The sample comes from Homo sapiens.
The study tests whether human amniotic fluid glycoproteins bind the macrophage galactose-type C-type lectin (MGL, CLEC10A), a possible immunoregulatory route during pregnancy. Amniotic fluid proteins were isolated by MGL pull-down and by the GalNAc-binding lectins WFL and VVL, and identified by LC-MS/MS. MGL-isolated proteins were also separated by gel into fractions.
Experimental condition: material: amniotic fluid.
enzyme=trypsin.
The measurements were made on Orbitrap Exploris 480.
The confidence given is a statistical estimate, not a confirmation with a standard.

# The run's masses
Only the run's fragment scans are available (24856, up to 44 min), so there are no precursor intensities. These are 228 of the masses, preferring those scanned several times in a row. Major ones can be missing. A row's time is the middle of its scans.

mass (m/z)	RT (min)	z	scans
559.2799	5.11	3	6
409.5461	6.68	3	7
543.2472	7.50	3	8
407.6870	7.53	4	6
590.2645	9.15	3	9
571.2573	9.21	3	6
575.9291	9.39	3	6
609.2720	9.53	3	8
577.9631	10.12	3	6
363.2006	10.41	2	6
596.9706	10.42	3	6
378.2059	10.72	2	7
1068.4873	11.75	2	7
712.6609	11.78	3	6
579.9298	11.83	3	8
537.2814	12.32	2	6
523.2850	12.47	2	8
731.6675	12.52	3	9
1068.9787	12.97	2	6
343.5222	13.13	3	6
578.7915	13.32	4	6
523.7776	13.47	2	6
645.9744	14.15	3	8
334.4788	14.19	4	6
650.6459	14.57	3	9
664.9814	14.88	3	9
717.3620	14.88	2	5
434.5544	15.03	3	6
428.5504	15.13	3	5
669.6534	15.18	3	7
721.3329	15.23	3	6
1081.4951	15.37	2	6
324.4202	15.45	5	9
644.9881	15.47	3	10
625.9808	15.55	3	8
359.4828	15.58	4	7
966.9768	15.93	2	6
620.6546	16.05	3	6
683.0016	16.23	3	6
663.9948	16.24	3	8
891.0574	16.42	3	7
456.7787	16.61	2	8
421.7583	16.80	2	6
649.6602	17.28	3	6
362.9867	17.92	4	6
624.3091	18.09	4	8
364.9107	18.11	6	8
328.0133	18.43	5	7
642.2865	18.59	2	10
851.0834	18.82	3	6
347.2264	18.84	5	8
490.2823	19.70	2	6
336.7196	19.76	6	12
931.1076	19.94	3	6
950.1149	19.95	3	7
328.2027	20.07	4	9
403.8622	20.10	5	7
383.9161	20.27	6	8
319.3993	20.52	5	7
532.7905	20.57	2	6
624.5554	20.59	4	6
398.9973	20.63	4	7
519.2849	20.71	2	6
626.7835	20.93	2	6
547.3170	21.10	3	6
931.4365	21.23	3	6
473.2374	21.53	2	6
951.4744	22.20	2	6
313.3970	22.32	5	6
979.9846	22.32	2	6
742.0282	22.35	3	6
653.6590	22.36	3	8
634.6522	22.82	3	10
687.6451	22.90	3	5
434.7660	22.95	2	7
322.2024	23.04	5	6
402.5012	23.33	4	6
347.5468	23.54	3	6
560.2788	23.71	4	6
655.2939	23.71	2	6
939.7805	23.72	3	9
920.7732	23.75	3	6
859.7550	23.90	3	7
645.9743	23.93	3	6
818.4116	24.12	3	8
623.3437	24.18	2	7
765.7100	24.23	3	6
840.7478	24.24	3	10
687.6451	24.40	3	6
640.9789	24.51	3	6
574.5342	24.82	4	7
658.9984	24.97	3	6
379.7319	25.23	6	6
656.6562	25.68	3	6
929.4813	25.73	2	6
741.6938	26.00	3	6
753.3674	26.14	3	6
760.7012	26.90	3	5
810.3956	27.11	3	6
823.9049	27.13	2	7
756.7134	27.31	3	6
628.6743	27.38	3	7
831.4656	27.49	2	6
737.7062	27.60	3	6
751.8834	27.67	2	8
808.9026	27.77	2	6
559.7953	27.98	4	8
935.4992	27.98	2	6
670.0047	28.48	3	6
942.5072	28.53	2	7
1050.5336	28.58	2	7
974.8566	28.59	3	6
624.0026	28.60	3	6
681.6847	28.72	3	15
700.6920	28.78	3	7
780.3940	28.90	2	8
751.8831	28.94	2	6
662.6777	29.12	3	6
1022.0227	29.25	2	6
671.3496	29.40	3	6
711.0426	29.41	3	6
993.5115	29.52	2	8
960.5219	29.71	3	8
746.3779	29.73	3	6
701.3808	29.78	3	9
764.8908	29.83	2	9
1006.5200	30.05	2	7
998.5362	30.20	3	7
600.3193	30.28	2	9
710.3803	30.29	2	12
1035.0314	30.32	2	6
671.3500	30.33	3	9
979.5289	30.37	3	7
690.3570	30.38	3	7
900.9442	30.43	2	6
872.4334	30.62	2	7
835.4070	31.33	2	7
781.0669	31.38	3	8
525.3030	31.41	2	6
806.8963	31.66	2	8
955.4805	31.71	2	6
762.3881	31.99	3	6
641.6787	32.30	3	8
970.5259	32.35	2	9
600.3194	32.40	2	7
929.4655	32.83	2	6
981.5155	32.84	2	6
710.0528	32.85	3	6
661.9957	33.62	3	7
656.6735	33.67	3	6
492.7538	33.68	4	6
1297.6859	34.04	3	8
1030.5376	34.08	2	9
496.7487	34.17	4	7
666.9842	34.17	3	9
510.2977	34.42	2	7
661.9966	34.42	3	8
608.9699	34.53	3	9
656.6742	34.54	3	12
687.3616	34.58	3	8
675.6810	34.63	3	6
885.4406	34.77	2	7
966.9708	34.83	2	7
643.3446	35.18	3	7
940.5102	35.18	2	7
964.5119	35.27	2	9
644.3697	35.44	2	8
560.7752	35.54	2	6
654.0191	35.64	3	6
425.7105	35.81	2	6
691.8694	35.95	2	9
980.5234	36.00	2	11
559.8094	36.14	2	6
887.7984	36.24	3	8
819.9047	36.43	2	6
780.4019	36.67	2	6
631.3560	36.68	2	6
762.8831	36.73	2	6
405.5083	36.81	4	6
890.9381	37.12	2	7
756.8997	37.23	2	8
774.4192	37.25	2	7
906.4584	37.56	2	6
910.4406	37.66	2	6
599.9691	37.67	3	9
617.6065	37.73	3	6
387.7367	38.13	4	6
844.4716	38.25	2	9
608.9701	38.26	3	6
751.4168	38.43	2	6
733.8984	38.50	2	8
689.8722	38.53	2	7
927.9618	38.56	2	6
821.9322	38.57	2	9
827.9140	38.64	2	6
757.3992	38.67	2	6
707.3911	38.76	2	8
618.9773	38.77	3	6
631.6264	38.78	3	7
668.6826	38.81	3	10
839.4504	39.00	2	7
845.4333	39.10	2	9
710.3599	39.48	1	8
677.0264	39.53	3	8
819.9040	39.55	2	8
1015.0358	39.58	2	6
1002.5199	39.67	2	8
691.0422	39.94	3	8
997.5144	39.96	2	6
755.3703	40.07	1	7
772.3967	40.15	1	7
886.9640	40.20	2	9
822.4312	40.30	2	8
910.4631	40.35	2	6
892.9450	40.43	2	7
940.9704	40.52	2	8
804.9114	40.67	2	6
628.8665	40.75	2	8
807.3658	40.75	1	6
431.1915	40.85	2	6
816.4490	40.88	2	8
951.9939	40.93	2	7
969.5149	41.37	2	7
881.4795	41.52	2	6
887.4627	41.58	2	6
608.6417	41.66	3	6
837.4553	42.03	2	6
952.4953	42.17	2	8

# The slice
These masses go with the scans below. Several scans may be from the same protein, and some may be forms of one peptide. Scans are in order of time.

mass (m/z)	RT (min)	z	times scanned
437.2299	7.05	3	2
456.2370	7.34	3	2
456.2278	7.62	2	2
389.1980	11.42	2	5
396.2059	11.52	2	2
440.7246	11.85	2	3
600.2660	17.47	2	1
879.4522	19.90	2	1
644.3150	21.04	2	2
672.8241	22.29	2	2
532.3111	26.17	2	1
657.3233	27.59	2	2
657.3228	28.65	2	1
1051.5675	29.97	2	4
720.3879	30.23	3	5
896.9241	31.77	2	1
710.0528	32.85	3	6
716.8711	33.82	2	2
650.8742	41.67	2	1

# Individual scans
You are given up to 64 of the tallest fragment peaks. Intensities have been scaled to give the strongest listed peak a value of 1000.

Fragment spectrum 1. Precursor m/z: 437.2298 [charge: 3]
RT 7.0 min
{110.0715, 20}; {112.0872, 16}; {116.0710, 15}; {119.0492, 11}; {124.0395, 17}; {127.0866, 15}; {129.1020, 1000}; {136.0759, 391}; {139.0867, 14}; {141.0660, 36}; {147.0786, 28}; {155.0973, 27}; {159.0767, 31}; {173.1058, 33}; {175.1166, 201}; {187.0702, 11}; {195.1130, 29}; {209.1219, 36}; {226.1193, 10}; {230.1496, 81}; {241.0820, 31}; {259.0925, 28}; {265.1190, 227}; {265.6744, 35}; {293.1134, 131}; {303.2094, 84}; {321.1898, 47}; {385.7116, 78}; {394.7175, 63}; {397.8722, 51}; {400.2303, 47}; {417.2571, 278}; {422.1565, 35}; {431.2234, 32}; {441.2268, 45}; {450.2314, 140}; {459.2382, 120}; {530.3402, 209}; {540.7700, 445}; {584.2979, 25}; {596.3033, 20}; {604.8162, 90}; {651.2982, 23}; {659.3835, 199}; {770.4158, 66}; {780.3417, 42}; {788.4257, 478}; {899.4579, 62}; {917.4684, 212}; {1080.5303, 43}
Peak labels:
175.1166  y1 +R
417.2571  y3 +NK
530.3402  y4 +I
265.6744  y4²⁺
659.3835  y5 +E
788.4257  y6 +E
394.7175  y6²⁺
917.4684  y7 +E
459.2382  y7²⁺
1080.5303  y8 +Y
540.7700  y8²⁺
604.8162  y9²⁺ +K
230.1496  b2 +TK
651.2982  b5 +YEE
780.3417  b6 +E
400.2303  y3-NH3
321.1898  y5-H2O²⁺
770.4158  y6-H2O
385.7116  y6-H2O²⁺
899.4579  y7-H2O
450.2314  y7-H2O²⁺
596.3033  y9-NH3²⁺
431.2234  precursor-H2O³⁺
241.0820  internal EE-H2O
259.0925  internal EE
265.1190  internal YE-CO
293.1134  internal YE
422.1565  internal YEE
112.0872  immonium R-NH3
136.0759  immonium Y
Call: TKYEEEINKR (0.99)

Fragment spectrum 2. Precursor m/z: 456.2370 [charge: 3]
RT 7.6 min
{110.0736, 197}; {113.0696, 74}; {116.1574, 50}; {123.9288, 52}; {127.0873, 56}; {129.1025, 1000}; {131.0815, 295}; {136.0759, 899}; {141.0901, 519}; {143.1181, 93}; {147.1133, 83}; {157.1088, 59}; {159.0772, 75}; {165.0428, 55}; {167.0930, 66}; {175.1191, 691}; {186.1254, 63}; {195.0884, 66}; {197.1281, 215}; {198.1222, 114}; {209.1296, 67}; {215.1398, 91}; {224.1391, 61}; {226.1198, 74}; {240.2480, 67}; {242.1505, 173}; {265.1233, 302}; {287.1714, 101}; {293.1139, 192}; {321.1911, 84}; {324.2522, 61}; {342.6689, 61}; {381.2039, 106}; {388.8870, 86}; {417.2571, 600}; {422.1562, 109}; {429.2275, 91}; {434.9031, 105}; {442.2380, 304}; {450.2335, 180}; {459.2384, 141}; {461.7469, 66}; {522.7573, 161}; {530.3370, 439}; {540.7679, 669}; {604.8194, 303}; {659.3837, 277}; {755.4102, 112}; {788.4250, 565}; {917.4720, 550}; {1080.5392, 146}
Against scan 1, the neutral mass is about 57.02 Da heavier. The peaks in common include that scan's y4, y5, y6, y7, y7²⁺, y8, y8²⁺ and y9²⁺. Moved by the same mass: that scan's b2 to 287.1714.
Peak labels:
175.1191  y1 +R
417.2571  y3 +NK
209.1296  y3²⁺
530.3370  y4 +I
659.3837  y5 +E
788.4250  y6 +E
917.4720  y7 +E
459.2384  y7²⁺
1080.5392  y8 +Y
540.7679  y8²⁺
604.8194  y9²⁺ +K
159.0772  b1 +(+57.02)-T
287.1714  b2 +K
450.2335  b3 +Y
157.1088  y1-H2O
321.1911  y5-H2O²⁺
131.0815  a1
293.1139  internal YE
422.1562  internal YEE
136.0759  immonium Y
Call: (+57.02)-TKYEEEINKR (0.85); alternatively other (0.15)

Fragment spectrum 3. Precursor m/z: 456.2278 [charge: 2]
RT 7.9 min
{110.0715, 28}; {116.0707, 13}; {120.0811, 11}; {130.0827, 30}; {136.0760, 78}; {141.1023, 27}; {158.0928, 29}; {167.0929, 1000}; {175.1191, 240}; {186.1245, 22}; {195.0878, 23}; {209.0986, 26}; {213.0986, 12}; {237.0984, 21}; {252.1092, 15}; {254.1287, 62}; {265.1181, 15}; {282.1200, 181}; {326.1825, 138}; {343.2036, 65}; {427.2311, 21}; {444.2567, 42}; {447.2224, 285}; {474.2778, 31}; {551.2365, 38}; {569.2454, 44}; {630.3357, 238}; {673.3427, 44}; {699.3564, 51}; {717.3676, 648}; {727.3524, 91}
Peak labels:
175.1191  y1 +R
444.2567  y4 +TPA
630.3357  y5 +W
717.3676  y6 +S
282.1200  b2 +H(+57.02)S
569.2454  b4 +WT
158.0928  y1-NH3
326.1825  y3-NH3
427.2311  y4-NH3
699.3564  y6-H2O
551.2365  b4-H2O
167.0929  a1
447.2224  precursor-H2O²⁺
110.0715  immonium H
Call: H(+57.02)SWTPAR (0.65); alternatively (+57.02)-HSWTPAR (0.25)
The doubt is over which residue is modified.

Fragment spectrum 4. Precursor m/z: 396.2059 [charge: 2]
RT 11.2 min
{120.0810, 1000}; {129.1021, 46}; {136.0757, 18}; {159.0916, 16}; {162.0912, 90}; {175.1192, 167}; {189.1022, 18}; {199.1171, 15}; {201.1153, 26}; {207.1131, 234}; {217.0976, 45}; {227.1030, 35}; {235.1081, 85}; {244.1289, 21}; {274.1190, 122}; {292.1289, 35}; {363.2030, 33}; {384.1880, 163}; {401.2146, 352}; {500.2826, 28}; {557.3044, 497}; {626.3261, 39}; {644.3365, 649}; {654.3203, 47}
Peak labels: none
Call: none found

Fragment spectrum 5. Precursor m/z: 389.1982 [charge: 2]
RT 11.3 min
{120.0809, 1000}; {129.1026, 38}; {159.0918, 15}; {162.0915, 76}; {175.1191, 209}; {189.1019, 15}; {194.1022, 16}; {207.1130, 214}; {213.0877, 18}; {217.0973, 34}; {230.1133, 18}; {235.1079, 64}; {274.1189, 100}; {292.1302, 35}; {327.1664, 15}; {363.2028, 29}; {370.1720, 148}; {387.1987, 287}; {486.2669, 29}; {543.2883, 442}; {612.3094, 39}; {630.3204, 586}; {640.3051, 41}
Peak labels:
175.1191  y1 +R
387.1987  y3 +PD
486.2669  y4 +V
543.2883  y5 +G
630.3204  y6 +S
235.1079  b2 +FS
292.1302  b3 +G
370.1720  y3-NH3
612.3094  y6-H2O
217.0973  b2-H2O
274.1189  b3-H2O
207.1130  a2
213.0877  internal PD
120.0809  immonium F
Call: FSGVPDR (0.98)

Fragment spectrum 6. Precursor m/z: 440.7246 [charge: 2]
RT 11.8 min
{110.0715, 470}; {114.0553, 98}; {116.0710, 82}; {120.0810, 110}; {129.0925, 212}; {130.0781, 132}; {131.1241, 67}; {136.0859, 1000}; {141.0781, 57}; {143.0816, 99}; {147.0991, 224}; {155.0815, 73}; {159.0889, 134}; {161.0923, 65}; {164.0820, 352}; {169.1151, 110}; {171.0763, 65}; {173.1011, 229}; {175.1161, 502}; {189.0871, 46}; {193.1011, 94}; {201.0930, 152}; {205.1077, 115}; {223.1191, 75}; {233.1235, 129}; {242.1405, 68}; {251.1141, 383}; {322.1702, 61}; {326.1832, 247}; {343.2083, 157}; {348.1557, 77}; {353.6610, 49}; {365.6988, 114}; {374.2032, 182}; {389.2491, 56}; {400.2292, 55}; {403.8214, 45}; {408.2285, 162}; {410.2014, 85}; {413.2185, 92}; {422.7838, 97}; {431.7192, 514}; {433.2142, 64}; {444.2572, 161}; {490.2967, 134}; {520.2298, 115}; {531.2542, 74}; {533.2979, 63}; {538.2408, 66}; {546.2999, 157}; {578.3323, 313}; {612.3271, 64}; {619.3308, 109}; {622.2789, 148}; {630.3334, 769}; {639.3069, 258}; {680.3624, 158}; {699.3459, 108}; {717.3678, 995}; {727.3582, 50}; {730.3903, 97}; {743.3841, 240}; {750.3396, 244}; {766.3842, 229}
Peak labels:
175.1161  y1 +R
343.2083  y3 +PA
444.2572  y4 +T
630.3334  y5 +W
717.3678  y6 +S
164.0820  b1 +(+26.02)-H
251.1141  b2 +S
538.2408  b4 +WT
326.1832  y3-NH3
612.3271  y5-H2O
520.2298  b4-H2O
136.0859  a1
223.1191  a2
431.7192  precursor-H2O²⁺
110.0715  immonium H
Call: (+26.02)-HSWTPAR (0.85); alternatively other (0.15)

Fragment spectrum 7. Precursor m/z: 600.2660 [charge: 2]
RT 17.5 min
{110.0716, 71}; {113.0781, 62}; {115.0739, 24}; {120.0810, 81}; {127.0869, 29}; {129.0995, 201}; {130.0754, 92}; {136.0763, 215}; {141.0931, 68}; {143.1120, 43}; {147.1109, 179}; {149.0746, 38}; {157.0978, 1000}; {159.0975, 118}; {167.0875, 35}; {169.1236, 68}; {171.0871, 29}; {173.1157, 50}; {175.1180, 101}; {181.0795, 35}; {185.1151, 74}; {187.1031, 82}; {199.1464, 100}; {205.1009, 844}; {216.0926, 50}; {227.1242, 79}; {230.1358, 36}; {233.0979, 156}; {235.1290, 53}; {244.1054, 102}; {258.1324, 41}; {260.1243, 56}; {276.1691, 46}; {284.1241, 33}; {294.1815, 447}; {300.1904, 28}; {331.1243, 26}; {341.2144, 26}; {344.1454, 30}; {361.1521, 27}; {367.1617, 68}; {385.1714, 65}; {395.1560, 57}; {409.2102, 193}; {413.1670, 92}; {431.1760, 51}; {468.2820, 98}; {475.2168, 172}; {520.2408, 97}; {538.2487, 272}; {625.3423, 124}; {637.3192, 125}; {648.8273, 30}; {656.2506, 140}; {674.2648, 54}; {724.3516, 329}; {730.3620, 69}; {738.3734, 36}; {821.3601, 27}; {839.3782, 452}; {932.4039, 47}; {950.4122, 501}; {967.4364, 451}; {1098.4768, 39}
Peak labels:
147.1109  y1 +K
294.1815  y2 +F
409.2102  y3 +D
538.2487  y4 +E
637.3192  y5 +V
724.3516  y6 +S
839.3782  y7 +D
967.4364  y8 +Q
1098.4768  y9 +M
233.0979  b2 +TM
361.1521  b3 +Q
276.1691  y2-H2O
520.2408  y4-H2O
821.3601  y7-H2O
950.4122  y8-NH3
475.2168  y8-H2O²⁺
205.1009  a2
331.1243  internal QDS
344.1454  internal VED
431.1760  internal DSVE
120.0810  immonium F
Call: TMQDSVEDFK (0.99)

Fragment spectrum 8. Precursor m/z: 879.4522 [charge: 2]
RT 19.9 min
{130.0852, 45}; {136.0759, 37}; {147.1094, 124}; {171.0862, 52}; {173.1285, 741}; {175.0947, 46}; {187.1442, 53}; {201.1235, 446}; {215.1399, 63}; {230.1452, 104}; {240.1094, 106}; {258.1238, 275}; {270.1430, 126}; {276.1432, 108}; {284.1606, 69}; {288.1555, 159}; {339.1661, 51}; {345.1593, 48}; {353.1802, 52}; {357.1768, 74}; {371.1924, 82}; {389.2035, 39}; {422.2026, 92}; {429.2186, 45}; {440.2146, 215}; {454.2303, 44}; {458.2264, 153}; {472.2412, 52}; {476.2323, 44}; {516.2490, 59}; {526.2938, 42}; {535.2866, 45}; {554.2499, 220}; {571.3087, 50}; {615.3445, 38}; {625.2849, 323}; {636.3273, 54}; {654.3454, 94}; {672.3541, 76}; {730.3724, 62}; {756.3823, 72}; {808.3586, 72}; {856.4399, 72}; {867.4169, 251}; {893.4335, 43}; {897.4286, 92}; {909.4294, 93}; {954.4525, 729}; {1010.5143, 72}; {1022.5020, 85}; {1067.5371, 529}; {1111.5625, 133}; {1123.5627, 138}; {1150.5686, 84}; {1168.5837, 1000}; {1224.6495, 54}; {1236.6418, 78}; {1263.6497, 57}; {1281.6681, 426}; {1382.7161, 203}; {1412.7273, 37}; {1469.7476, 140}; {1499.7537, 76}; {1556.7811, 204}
Peak labels:
535.2866  y4
201.1235  b2 +LS
288.1555  b3 +S
389.2035  b4 +T
476.2323  b5 +S
1067.5371  b10
130.0852  y1-NH3
1263.6497  y11-NH3
270.1430  b3-H2O
371.1924  b4-H2O
458.2264  b5-H2O
173.1285  a2
136.0759  immonium Y
Call: LSSTSVYDLTPGEKMK picked at isotope +2 (0.50); alternatively other (0.50)

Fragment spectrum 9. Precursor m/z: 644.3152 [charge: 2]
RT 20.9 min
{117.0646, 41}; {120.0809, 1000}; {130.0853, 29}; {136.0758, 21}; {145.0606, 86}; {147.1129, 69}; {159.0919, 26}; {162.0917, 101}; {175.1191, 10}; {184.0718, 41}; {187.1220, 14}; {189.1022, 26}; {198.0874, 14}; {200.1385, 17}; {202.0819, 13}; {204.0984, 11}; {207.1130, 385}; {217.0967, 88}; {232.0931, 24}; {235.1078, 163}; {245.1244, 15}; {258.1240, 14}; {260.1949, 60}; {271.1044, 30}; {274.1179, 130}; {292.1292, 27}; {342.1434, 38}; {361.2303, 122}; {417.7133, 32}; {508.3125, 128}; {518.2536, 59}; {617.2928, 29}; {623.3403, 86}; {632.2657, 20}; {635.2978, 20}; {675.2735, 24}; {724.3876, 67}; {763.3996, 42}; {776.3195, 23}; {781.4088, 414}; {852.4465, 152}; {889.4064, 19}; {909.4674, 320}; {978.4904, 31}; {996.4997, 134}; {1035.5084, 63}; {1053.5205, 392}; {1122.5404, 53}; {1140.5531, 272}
Peak labels:
147.1129  y1 +K
260.1949  y2 +L
508.3125  y4 +FT
623.3403  y5 +D
724.3876  y6 +T
781.4088  y7 +G
852.4465  y8 +A
909.4674  y9 +G
996.4997  y10 +S
1053.5205  y11 +G
1140.5531  y12 +S
235.1078  b2 +FS
292.1292  b3 +G
130.0853  y1-NH3
763.3996  y7-H2O
978.4904  y10-H2O
1035.5084  y11-H2O
518.2536  y11-H2O²⁺
1122.5404  y12-H2O
217.0967  b2-H2O
274.1179  b3-H2O
207.1130  a2
117.0646  internal SG-CO
145.0606  internal SG
184.0718  internal GSG-H2O
202.0819  internal GSG
232.0931  internal SGS
120.0809  immonium F
Call: FSGSGAGTDFTLK (0.99)

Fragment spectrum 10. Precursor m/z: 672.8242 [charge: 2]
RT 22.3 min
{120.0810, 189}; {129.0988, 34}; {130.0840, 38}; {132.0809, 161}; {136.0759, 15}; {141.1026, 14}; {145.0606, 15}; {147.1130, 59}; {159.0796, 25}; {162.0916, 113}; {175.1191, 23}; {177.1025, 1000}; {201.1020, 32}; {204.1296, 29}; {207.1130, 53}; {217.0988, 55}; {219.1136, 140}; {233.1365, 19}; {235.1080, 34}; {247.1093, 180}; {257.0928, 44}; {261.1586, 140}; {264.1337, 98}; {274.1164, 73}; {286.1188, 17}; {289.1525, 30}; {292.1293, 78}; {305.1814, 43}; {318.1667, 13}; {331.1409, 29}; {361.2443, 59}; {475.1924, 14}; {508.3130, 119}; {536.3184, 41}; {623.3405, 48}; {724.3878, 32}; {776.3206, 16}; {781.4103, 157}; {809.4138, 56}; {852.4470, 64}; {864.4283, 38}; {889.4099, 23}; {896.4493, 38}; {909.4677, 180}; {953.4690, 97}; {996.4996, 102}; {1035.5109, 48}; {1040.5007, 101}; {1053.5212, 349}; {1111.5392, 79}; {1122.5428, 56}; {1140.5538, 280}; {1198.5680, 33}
Peak labels: none
Call: unidentified

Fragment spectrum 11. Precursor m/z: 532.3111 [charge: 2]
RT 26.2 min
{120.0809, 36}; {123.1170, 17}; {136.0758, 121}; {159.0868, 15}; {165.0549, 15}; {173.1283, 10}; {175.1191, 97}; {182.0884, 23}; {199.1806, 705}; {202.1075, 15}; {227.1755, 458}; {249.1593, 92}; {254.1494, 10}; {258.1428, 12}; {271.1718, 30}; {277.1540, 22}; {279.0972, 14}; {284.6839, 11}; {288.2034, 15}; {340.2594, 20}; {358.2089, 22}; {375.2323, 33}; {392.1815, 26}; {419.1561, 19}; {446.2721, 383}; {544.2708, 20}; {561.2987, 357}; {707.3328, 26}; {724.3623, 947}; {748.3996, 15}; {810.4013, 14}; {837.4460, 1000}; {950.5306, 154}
Peak labels: none
Call: no peptide assigned

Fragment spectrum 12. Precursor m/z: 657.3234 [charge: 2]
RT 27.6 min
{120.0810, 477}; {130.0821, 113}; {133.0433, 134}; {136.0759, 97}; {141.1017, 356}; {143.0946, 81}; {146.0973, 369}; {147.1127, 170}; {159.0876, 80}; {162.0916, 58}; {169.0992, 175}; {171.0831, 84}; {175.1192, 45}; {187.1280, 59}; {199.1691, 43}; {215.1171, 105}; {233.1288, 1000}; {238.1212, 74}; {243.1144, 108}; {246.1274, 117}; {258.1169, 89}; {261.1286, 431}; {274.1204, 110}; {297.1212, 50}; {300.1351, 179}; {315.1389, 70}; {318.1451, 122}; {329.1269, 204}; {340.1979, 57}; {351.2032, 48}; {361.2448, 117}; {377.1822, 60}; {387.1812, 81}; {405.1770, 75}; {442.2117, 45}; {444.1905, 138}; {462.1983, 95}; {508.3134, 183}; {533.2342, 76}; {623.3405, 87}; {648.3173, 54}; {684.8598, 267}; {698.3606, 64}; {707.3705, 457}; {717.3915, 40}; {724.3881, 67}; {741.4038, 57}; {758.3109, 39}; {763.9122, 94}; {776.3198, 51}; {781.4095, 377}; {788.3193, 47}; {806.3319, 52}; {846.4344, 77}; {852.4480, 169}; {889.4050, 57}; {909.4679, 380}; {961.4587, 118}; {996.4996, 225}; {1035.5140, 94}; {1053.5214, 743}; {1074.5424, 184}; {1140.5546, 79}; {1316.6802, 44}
Against scan 9, the neutral mass is about 26.02 Da heavier. The peaks in common include that scan's y5, y6, y7, y8, y9, y10, y11 and y12. Moved by the same mass: scan 9's b3 to 318.1451.
Peak labels:
147.1127  y1 +K
361.2448  y3 +TL
508.3134  y4 +F
623.3405  y5 +D
724.3881  y6 +T
781.4095  y7 +G
852.4480  y8 +A
909.4679  y9 +G
996.4996  y10 +S
1053.5214  y11 +G
1140.5546  y12 +S
318.1451  b3 +(+26.02)-FSG
405.1770  b4 +S
462.1983  b5 +G
533.2342  b6 +A
806.3319  b9 +GTD
1035.5140  y11-H2O
243.1144  b2-H2O
300.1351  b3-H2O
444.1905  b5-H2O
788.3193  b9-H2O
146.0973  a1
233.1288  a2
377.1822  a4
648.3173  precursor-H2O²⁺
120.0810  immonium F
Call: (+26.02)-FSGSGAGTDFTLK (0.75); alternatively other (0.25)

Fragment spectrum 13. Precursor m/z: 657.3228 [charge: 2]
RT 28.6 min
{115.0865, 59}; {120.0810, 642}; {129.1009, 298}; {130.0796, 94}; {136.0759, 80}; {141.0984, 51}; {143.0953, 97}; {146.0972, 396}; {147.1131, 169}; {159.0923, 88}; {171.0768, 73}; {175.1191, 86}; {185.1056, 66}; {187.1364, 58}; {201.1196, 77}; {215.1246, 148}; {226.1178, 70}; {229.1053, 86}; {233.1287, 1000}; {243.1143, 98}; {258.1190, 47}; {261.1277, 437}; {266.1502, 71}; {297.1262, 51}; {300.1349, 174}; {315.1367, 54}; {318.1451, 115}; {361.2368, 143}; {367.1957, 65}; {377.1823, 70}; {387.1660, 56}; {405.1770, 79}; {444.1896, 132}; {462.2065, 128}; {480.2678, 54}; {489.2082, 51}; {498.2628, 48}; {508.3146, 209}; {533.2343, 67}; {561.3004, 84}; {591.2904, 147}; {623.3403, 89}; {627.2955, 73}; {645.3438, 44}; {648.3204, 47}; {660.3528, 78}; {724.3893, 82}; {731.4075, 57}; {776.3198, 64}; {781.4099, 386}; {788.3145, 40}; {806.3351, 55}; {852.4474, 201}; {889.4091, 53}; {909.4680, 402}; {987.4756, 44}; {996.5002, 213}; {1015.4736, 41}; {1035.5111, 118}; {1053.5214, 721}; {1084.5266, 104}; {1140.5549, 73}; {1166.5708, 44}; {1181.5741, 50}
Against scan 9, the neutral mass is about 26.02 Da heavier. Shared peaks include scan 9's y5, y6, y7, y8, y9, y10, y11 and y12. Shifted by that mass: scan 9's b3 to 318.1451.
Peak labels:
147.1131  y1 +K
508.3146  y4 +FTL
623.3403  y5 +D
724.3893  y6 +T
781.4099  y7 +G
852.4474  y8 +A
909.4680  y9 +G
996.5002  y10 +S
1053.5214  y11 +G
1140.5549  y12 +S
318.1451  b3 +(+26.02)-FSG
405.1770  b4 +S
533.2343  b6 +GA
806.3351  b9 +GTD
129.1009  y1-H2O
1035.5111  y11-H2O
243.1143  b2-H2O
300.1349  b3-H2O
387.1660  b4-H2O
444.1896  b5-H2O
788.3145  b9-H2O
146.0972  a1
233.1287  a2
377.1823  a4
648.3204  precursor-H2O²⁺
120.0810  immonium F
Call: (+26.02)-FSGSGAGTDFTLK (0.65); alternatively other (0.35)

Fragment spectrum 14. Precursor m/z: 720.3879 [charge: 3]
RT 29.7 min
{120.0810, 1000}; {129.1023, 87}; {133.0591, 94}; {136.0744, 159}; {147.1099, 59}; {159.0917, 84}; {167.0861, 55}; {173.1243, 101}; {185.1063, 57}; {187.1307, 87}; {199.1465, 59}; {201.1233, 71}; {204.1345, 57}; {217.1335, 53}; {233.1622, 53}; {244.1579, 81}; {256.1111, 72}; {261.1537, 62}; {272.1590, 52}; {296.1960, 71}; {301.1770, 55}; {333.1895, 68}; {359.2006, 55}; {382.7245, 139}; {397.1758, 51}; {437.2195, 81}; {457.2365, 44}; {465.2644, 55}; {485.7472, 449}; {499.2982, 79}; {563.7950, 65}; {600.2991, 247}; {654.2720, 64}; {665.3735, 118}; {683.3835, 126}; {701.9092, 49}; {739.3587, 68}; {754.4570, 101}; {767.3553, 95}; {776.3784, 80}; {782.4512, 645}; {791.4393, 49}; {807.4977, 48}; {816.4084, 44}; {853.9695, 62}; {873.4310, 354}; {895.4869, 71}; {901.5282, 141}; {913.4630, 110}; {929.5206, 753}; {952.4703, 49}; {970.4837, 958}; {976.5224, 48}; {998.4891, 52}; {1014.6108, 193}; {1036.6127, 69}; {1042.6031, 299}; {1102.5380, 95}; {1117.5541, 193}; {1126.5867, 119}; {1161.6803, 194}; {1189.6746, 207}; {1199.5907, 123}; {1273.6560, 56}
Peak labels:
776.3784  y6
873.4310  y7 +P
437.2195  y7²⁺
970.4837  y8 +P
485.7472  y8²⁺
1117.5541  y9 +F
499.2982  b5
683.3835  b7 +PS
782.4512  b8 +V
929.5206  b9 +F
465.2644  b9²⁺
1042.6031  b10 +I
1189.6746  b11 +F
129.1023  y1-H2O
952.4703  y8-H2O
665.3735  b7-H2O
333.1895  b7-H2O²⁺
382.7245  b8-H2O²⁺
754.4570  a8
901.5282  a9
1014.6108  a10
1161.6803  a11
201.1233  internal TV
272.1590  internal TVA
120.0810  immonium F
Call: RTVAAPSVFIFPPSDE(+57.02)QLK (0.35); alternatively RTVAAPSVFIFPPSD(+57.02)EQLK (0.25); alternatively RTVAAPSVFIFPPSDEQLK(+57.02) (0.10); alternatively other (0.30)
The doubt is over which residue is modified.

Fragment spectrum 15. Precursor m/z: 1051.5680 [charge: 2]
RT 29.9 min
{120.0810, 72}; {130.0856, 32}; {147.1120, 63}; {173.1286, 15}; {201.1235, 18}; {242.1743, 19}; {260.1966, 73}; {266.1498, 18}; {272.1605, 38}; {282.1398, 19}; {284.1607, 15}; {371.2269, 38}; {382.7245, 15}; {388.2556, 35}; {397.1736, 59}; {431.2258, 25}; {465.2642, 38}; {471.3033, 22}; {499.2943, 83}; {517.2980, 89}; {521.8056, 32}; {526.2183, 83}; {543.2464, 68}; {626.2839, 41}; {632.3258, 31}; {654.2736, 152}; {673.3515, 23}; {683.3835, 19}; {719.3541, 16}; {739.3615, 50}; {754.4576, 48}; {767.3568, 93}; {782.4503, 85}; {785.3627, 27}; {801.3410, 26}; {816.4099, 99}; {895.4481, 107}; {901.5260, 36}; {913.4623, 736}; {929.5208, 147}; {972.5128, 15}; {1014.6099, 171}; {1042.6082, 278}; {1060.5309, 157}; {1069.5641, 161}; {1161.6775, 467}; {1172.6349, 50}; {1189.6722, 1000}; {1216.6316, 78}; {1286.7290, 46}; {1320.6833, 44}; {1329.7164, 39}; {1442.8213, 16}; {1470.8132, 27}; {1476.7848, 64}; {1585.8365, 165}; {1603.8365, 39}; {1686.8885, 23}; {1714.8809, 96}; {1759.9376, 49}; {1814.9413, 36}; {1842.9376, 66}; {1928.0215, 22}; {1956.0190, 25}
Peak labels:
147.1120  y1 +K
260.1966  y2 +L
388.2556  y3 +Q
517.2980  y4 +E
632.3258  y5 +D
719.3541  y6 +S
816.4099  y7 +P
913.4623  y8 +P
1060.5309  y9 +F
1320.6833  y11 +FI
1603.8365  y14 +PSV
499.2943  b5
683.3835  b7 +PS
782.4503  b8 +V
929.5208  b9 +F
465.2642  b9²⁺
1042.6082  b10 +I
521.8056  b10²⁺
1189.6722  b11 +F
1286.7290  b12 +P
1470.8132  b14 +PS
1585.8365  b15 +D
1714.8809  b16 +E
1842.9376  b17 +Q
1956.0190  b18 +L
130.0856  y1-NH3
371.2269  y3-NH3
895.4481  y8-H2O
1928.0215  y18-H2O
471.3033  a5
754.4576  a8
901.5260  a9
1014.6099  a10
1161.6775  a11
1442.8213  a14
1686.8885  a16
1814.9413  a17
173.1286  internal TV-CO
201.1235  internal TV
266.1498  internal PSV-H2O
272.1605  internal TVA
284.1607  internal PSV
397.1736  internal PPSD
431.2258  internal PSVF
526.2183  internal PPSDE
654.2736  internal PPSDEQ
120.0810  immonium F
Call: RTVAAPSVFIFPPSDEQLK (0.99)

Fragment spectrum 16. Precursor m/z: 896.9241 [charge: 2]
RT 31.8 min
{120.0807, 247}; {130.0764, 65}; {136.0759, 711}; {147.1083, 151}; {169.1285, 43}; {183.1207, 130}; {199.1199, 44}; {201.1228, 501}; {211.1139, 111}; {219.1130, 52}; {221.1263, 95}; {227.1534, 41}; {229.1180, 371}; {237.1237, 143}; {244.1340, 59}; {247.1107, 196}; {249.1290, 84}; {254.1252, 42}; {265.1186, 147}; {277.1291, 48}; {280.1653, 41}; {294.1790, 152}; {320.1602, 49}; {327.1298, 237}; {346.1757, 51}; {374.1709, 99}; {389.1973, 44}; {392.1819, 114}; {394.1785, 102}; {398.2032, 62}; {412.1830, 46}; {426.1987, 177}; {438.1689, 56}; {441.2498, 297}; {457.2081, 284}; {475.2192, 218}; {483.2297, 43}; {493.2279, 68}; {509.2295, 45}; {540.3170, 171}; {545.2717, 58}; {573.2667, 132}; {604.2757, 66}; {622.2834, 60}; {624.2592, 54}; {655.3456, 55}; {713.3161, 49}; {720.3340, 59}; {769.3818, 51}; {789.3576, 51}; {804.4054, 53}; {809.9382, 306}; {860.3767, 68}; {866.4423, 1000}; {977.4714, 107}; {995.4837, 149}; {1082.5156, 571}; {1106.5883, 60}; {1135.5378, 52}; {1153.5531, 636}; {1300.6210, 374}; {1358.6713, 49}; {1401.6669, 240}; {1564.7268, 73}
Peak labels:
294.1790  y2 +FK
441.2498  y3 +F
540.3170  y4 +V
655.3456  y5 +D
769.3818  y6 +N
866.4423  y7 +P
995.4837  y8 +E
1082.5156  y9 +S
1153.5531  y10 +A
1300.6210  y11 +F
1401.6669  y12 +T
1564.7268  y13 +Y
229.1180  b2 +EV
392.1819  b3 +Y
493.2279  b4 +T
977.4714  y8-H2O
1135.5378  y10-H2O
374.1709  b3-H2O
475.2192  b4-H2O
622.2834  b5-H2O
201.1228  a2
219.1130  internal FA
237.1237  internal YT-CO
265.1186  internal YT
320.1602  internal TFA
327.1298  internal PND
426.1987  internal PNDV
573.2667  internal PNDVF
720.3340  internal PNDVFF
120.0807  immonium F
136.0759  immonium Y
Call: EVYTFASEPNDVFFK (0.99)

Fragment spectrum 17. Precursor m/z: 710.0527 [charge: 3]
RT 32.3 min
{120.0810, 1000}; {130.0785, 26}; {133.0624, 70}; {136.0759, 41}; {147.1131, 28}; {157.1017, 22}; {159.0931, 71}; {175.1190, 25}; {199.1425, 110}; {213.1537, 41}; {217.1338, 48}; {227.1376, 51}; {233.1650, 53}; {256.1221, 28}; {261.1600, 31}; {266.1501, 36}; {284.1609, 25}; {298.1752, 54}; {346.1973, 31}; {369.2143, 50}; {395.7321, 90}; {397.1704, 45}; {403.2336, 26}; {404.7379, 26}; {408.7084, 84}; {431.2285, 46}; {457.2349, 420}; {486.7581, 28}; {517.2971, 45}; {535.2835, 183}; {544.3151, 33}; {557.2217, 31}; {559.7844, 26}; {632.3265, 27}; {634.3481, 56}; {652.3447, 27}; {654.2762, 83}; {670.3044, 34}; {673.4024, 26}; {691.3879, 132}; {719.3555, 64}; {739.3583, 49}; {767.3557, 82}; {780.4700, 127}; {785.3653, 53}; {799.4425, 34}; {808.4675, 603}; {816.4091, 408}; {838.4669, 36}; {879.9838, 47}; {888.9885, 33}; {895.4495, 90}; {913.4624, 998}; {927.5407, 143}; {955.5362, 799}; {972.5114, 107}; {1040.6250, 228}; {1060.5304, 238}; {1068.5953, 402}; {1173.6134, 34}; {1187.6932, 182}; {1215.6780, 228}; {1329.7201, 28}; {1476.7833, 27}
Peak labels:
147.1131  y1 +K
517.2971  y4 +EQL
632.3265  y5 +D
719.3555  y6 +S
816.4091  y7 +P
408.7084  y7²⁺
913.4624  y8 +P
457.2349  y8²⁺
1060.5304  y9 +F
1173.6134  y10 +I
808.4675  b8
404.7379  b8²⁺
955.5362  b9 +F
1215.6780  b11 +IF
895.4495  y8-H2O
691.3879  b7-H2O
346.1973  b7-H2O²⁺
395.7321  b8-H2O²⁺
780.4700  a8
927.5407  a9
1187.6932  a11
233.1650  internal FI-CO
261.1600  internal FI
266.1501  internal PSV-H2O
284.1609  internal PSV
397.1704  internal PPSD
431.2285  internal PSVF
544.3151  internal PSVFI
557.2217  internal PSDEQ
654.2762  internal PPSDEQ
670.3044  internal PSDEQL
120.0810  immonium F
Call: (+26.02)-RTVAAPSVFIFPPSDEQLK (0.45); alternatively other (0.55)

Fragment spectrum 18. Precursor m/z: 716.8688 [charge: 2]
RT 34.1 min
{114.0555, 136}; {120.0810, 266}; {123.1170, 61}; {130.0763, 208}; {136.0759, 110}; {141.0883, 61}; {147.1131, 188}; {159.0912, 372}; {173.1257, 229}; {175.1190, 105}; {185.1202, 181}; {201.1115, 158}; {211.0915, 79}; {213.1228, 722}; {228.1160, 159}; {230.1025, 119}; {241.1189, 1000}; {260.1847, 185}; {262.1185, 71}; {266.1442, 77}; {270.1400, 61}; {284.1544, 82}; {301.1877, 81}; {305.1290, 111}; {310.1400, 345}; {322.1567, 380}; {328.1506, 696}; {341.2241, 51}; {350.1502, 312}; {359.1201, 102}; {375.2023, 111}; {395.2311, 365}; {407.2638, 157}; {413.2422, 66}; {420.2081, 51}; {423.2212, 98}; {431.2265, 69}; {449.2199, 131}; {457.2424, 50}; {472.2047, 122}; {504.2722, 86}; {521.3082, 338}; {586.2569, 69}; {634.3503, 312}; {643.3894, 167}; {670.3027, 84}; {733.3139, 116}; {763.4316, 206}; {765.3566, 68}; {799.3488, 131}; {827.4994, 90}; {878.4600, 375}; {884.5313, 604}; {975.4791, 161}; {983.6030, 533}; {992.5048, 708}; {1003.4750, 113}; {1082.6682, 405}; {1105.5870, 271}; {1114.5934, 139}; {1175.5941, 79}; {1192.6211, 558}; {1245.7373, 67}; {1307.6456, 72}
Peak labels:
147.1131  y1 +K
407.2638  y3 +FL
521.3082  y4 +N
763.4316  y6 +EI
878.4600  y7 +D
992.5048  y8 +N
1105.5870  y9 +L
1192.6211  y10 +S
1307.6456  y11 +D
241.1189  b2 +(+26.02)-VD
328.1506  b3 +S
670.3027  b6 +LND
799.3488  b7 +E
431.2265  y7-NH3²⁺
975.4791  y8-NH3
1175.5941  y10-NH3
310.1400  b3-H2O
423.2212  b4-H2O
213.1228  a2
262.1185  internal NF
359.1201  internal NDE
375.2023  internal INF
472.2047  internal LNDE
120.0810  immonium F
Call: (+26.02)-VDSLNDEINFLK (0.85); alternatively other (0.15)

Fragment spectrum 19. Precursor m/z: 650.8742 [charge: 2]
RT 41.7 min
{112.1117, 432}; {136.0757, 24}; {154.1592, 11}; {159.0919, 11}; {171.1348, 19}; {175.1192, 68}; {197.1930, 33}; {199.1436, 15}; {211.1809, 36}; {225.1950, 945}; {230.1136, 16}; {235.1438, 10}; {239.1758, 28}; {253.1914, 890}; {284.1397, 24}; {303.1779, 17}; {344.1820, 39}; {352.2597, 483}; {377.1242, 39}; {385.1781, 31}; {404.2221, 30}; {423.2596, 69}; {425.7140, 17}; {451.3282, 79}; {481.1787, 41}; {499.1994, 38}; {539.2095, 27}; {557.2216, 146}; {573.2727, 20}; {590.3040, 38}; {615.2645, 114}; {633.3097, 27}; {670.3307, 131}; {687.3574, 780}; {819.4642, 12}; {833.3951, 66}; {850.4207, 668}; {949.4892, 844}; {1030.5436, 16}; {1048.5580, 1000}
Peak labels:
175.1192  y1 +R
303.1779  y2 +Q
404.2221  y3 +T
590.3040  y4 +W
687.3574  y5 +P
344.1820  y5²⁺
850.4207  y6 +Y
425.7140  y6²⁺
949.4892  y7 +V
1048.5580  y8 +V
253.1914  b2 +(+26.02)-LL
352.2597  b3 +V
451.3282  b4 +V
573.2727  y4-NH3
670.3307  y5-NH3
833.3951  y6-NH3
1030.5436  y8-H2O
112.1117  a1
225.1950  a2
199.1436  internal VV
230.1136  internal TQ
284.1397  internal PW
136.0757  immonium Y
159.0919  immonium W
Call: (+26.02)-LLVVYPWTQR (0.85); alternatively other (0.15)

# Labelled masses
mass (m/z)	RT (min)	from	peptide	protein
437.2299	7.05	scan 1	TKYEEEINKR	KRT4 (or a close relative), a contaminant
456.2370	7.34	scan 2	(+57.02)-TKYEEEINKR	KRT4 (or a close relative), a contaminant
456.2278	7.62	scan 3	H(+57.02)SWTPAR (site uncertain)	IGLV7-43 (or a close relative)
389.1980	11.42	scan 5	FSGVPDR	IGKV2D-24 (or a close relative)
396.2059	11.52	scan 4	no label	-
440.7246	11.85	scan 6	(+26.02)-HSWTPAR	IGLV7-43 (or a close relative)
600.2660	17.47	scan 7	TMQDSVEDFK	KRT4 (or a close relative), a contaminant
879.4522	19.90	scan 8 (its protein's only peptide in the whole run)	LSSTSVYDLTPGEKMK picked at isotope +2 (only a guess)	BAZ1A, if the peptide is right (rests on one peptide)
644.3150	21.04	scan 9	FSGSGAGTDFTLK	IGKV2D-24 (or a close relative)
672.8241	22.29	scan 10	no label	-
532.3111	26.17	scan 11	no label	-
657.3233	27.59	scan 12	(+26.02)-FSGSGAGTDFTLK (uncertain)	IGKV2D-24 (or a close relative), if the peptide is right
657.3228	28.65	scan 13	(+26.02)-FSGSGAGTDFTLK (uncertain)	IGKV2D-24 (or a close relative), if the peptide is right
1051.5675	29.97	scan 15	RTVAAPSVFIFPPSDEQLK	IGKC
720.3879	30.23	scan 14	RTVAAPSVFIFPPSDE(+57.02)QLK (only a guess)	IGKC, if the peptide is right
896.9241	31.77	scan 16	EVYTFASEPNDVFFK	COL6A3
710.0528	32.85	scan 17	(+26.02)-RTVAAPSVFIFPPSDEQLK (only a guess)	IGKC, if the peptide is right
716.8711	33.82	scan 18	(+26.02)-VDSLNDEINFLK	KRT4 (or a close relative), a contaminant
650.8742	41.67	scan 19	(+26.02)-LLVVYPWTQR	HBB (or a close relative)

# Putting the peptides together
- Scans 1, 2, 7 and 18: 3 peptides of Keratin, type II cytoskeletal 4 (KRT4, P19013), a common contaminant. These scans cover residues 215-234 and 262-273 of its 520 residues.
- Scans 5 and 9: 2 peptides of Probable non-functional immunoglobulin kappa variable 2D-24 (IGKV2D-24, A0A075B6R9). These scans cover residues 80-99 of its 120 residues. Each could also come from a close relative. Scans 12 and 13 may belong here too.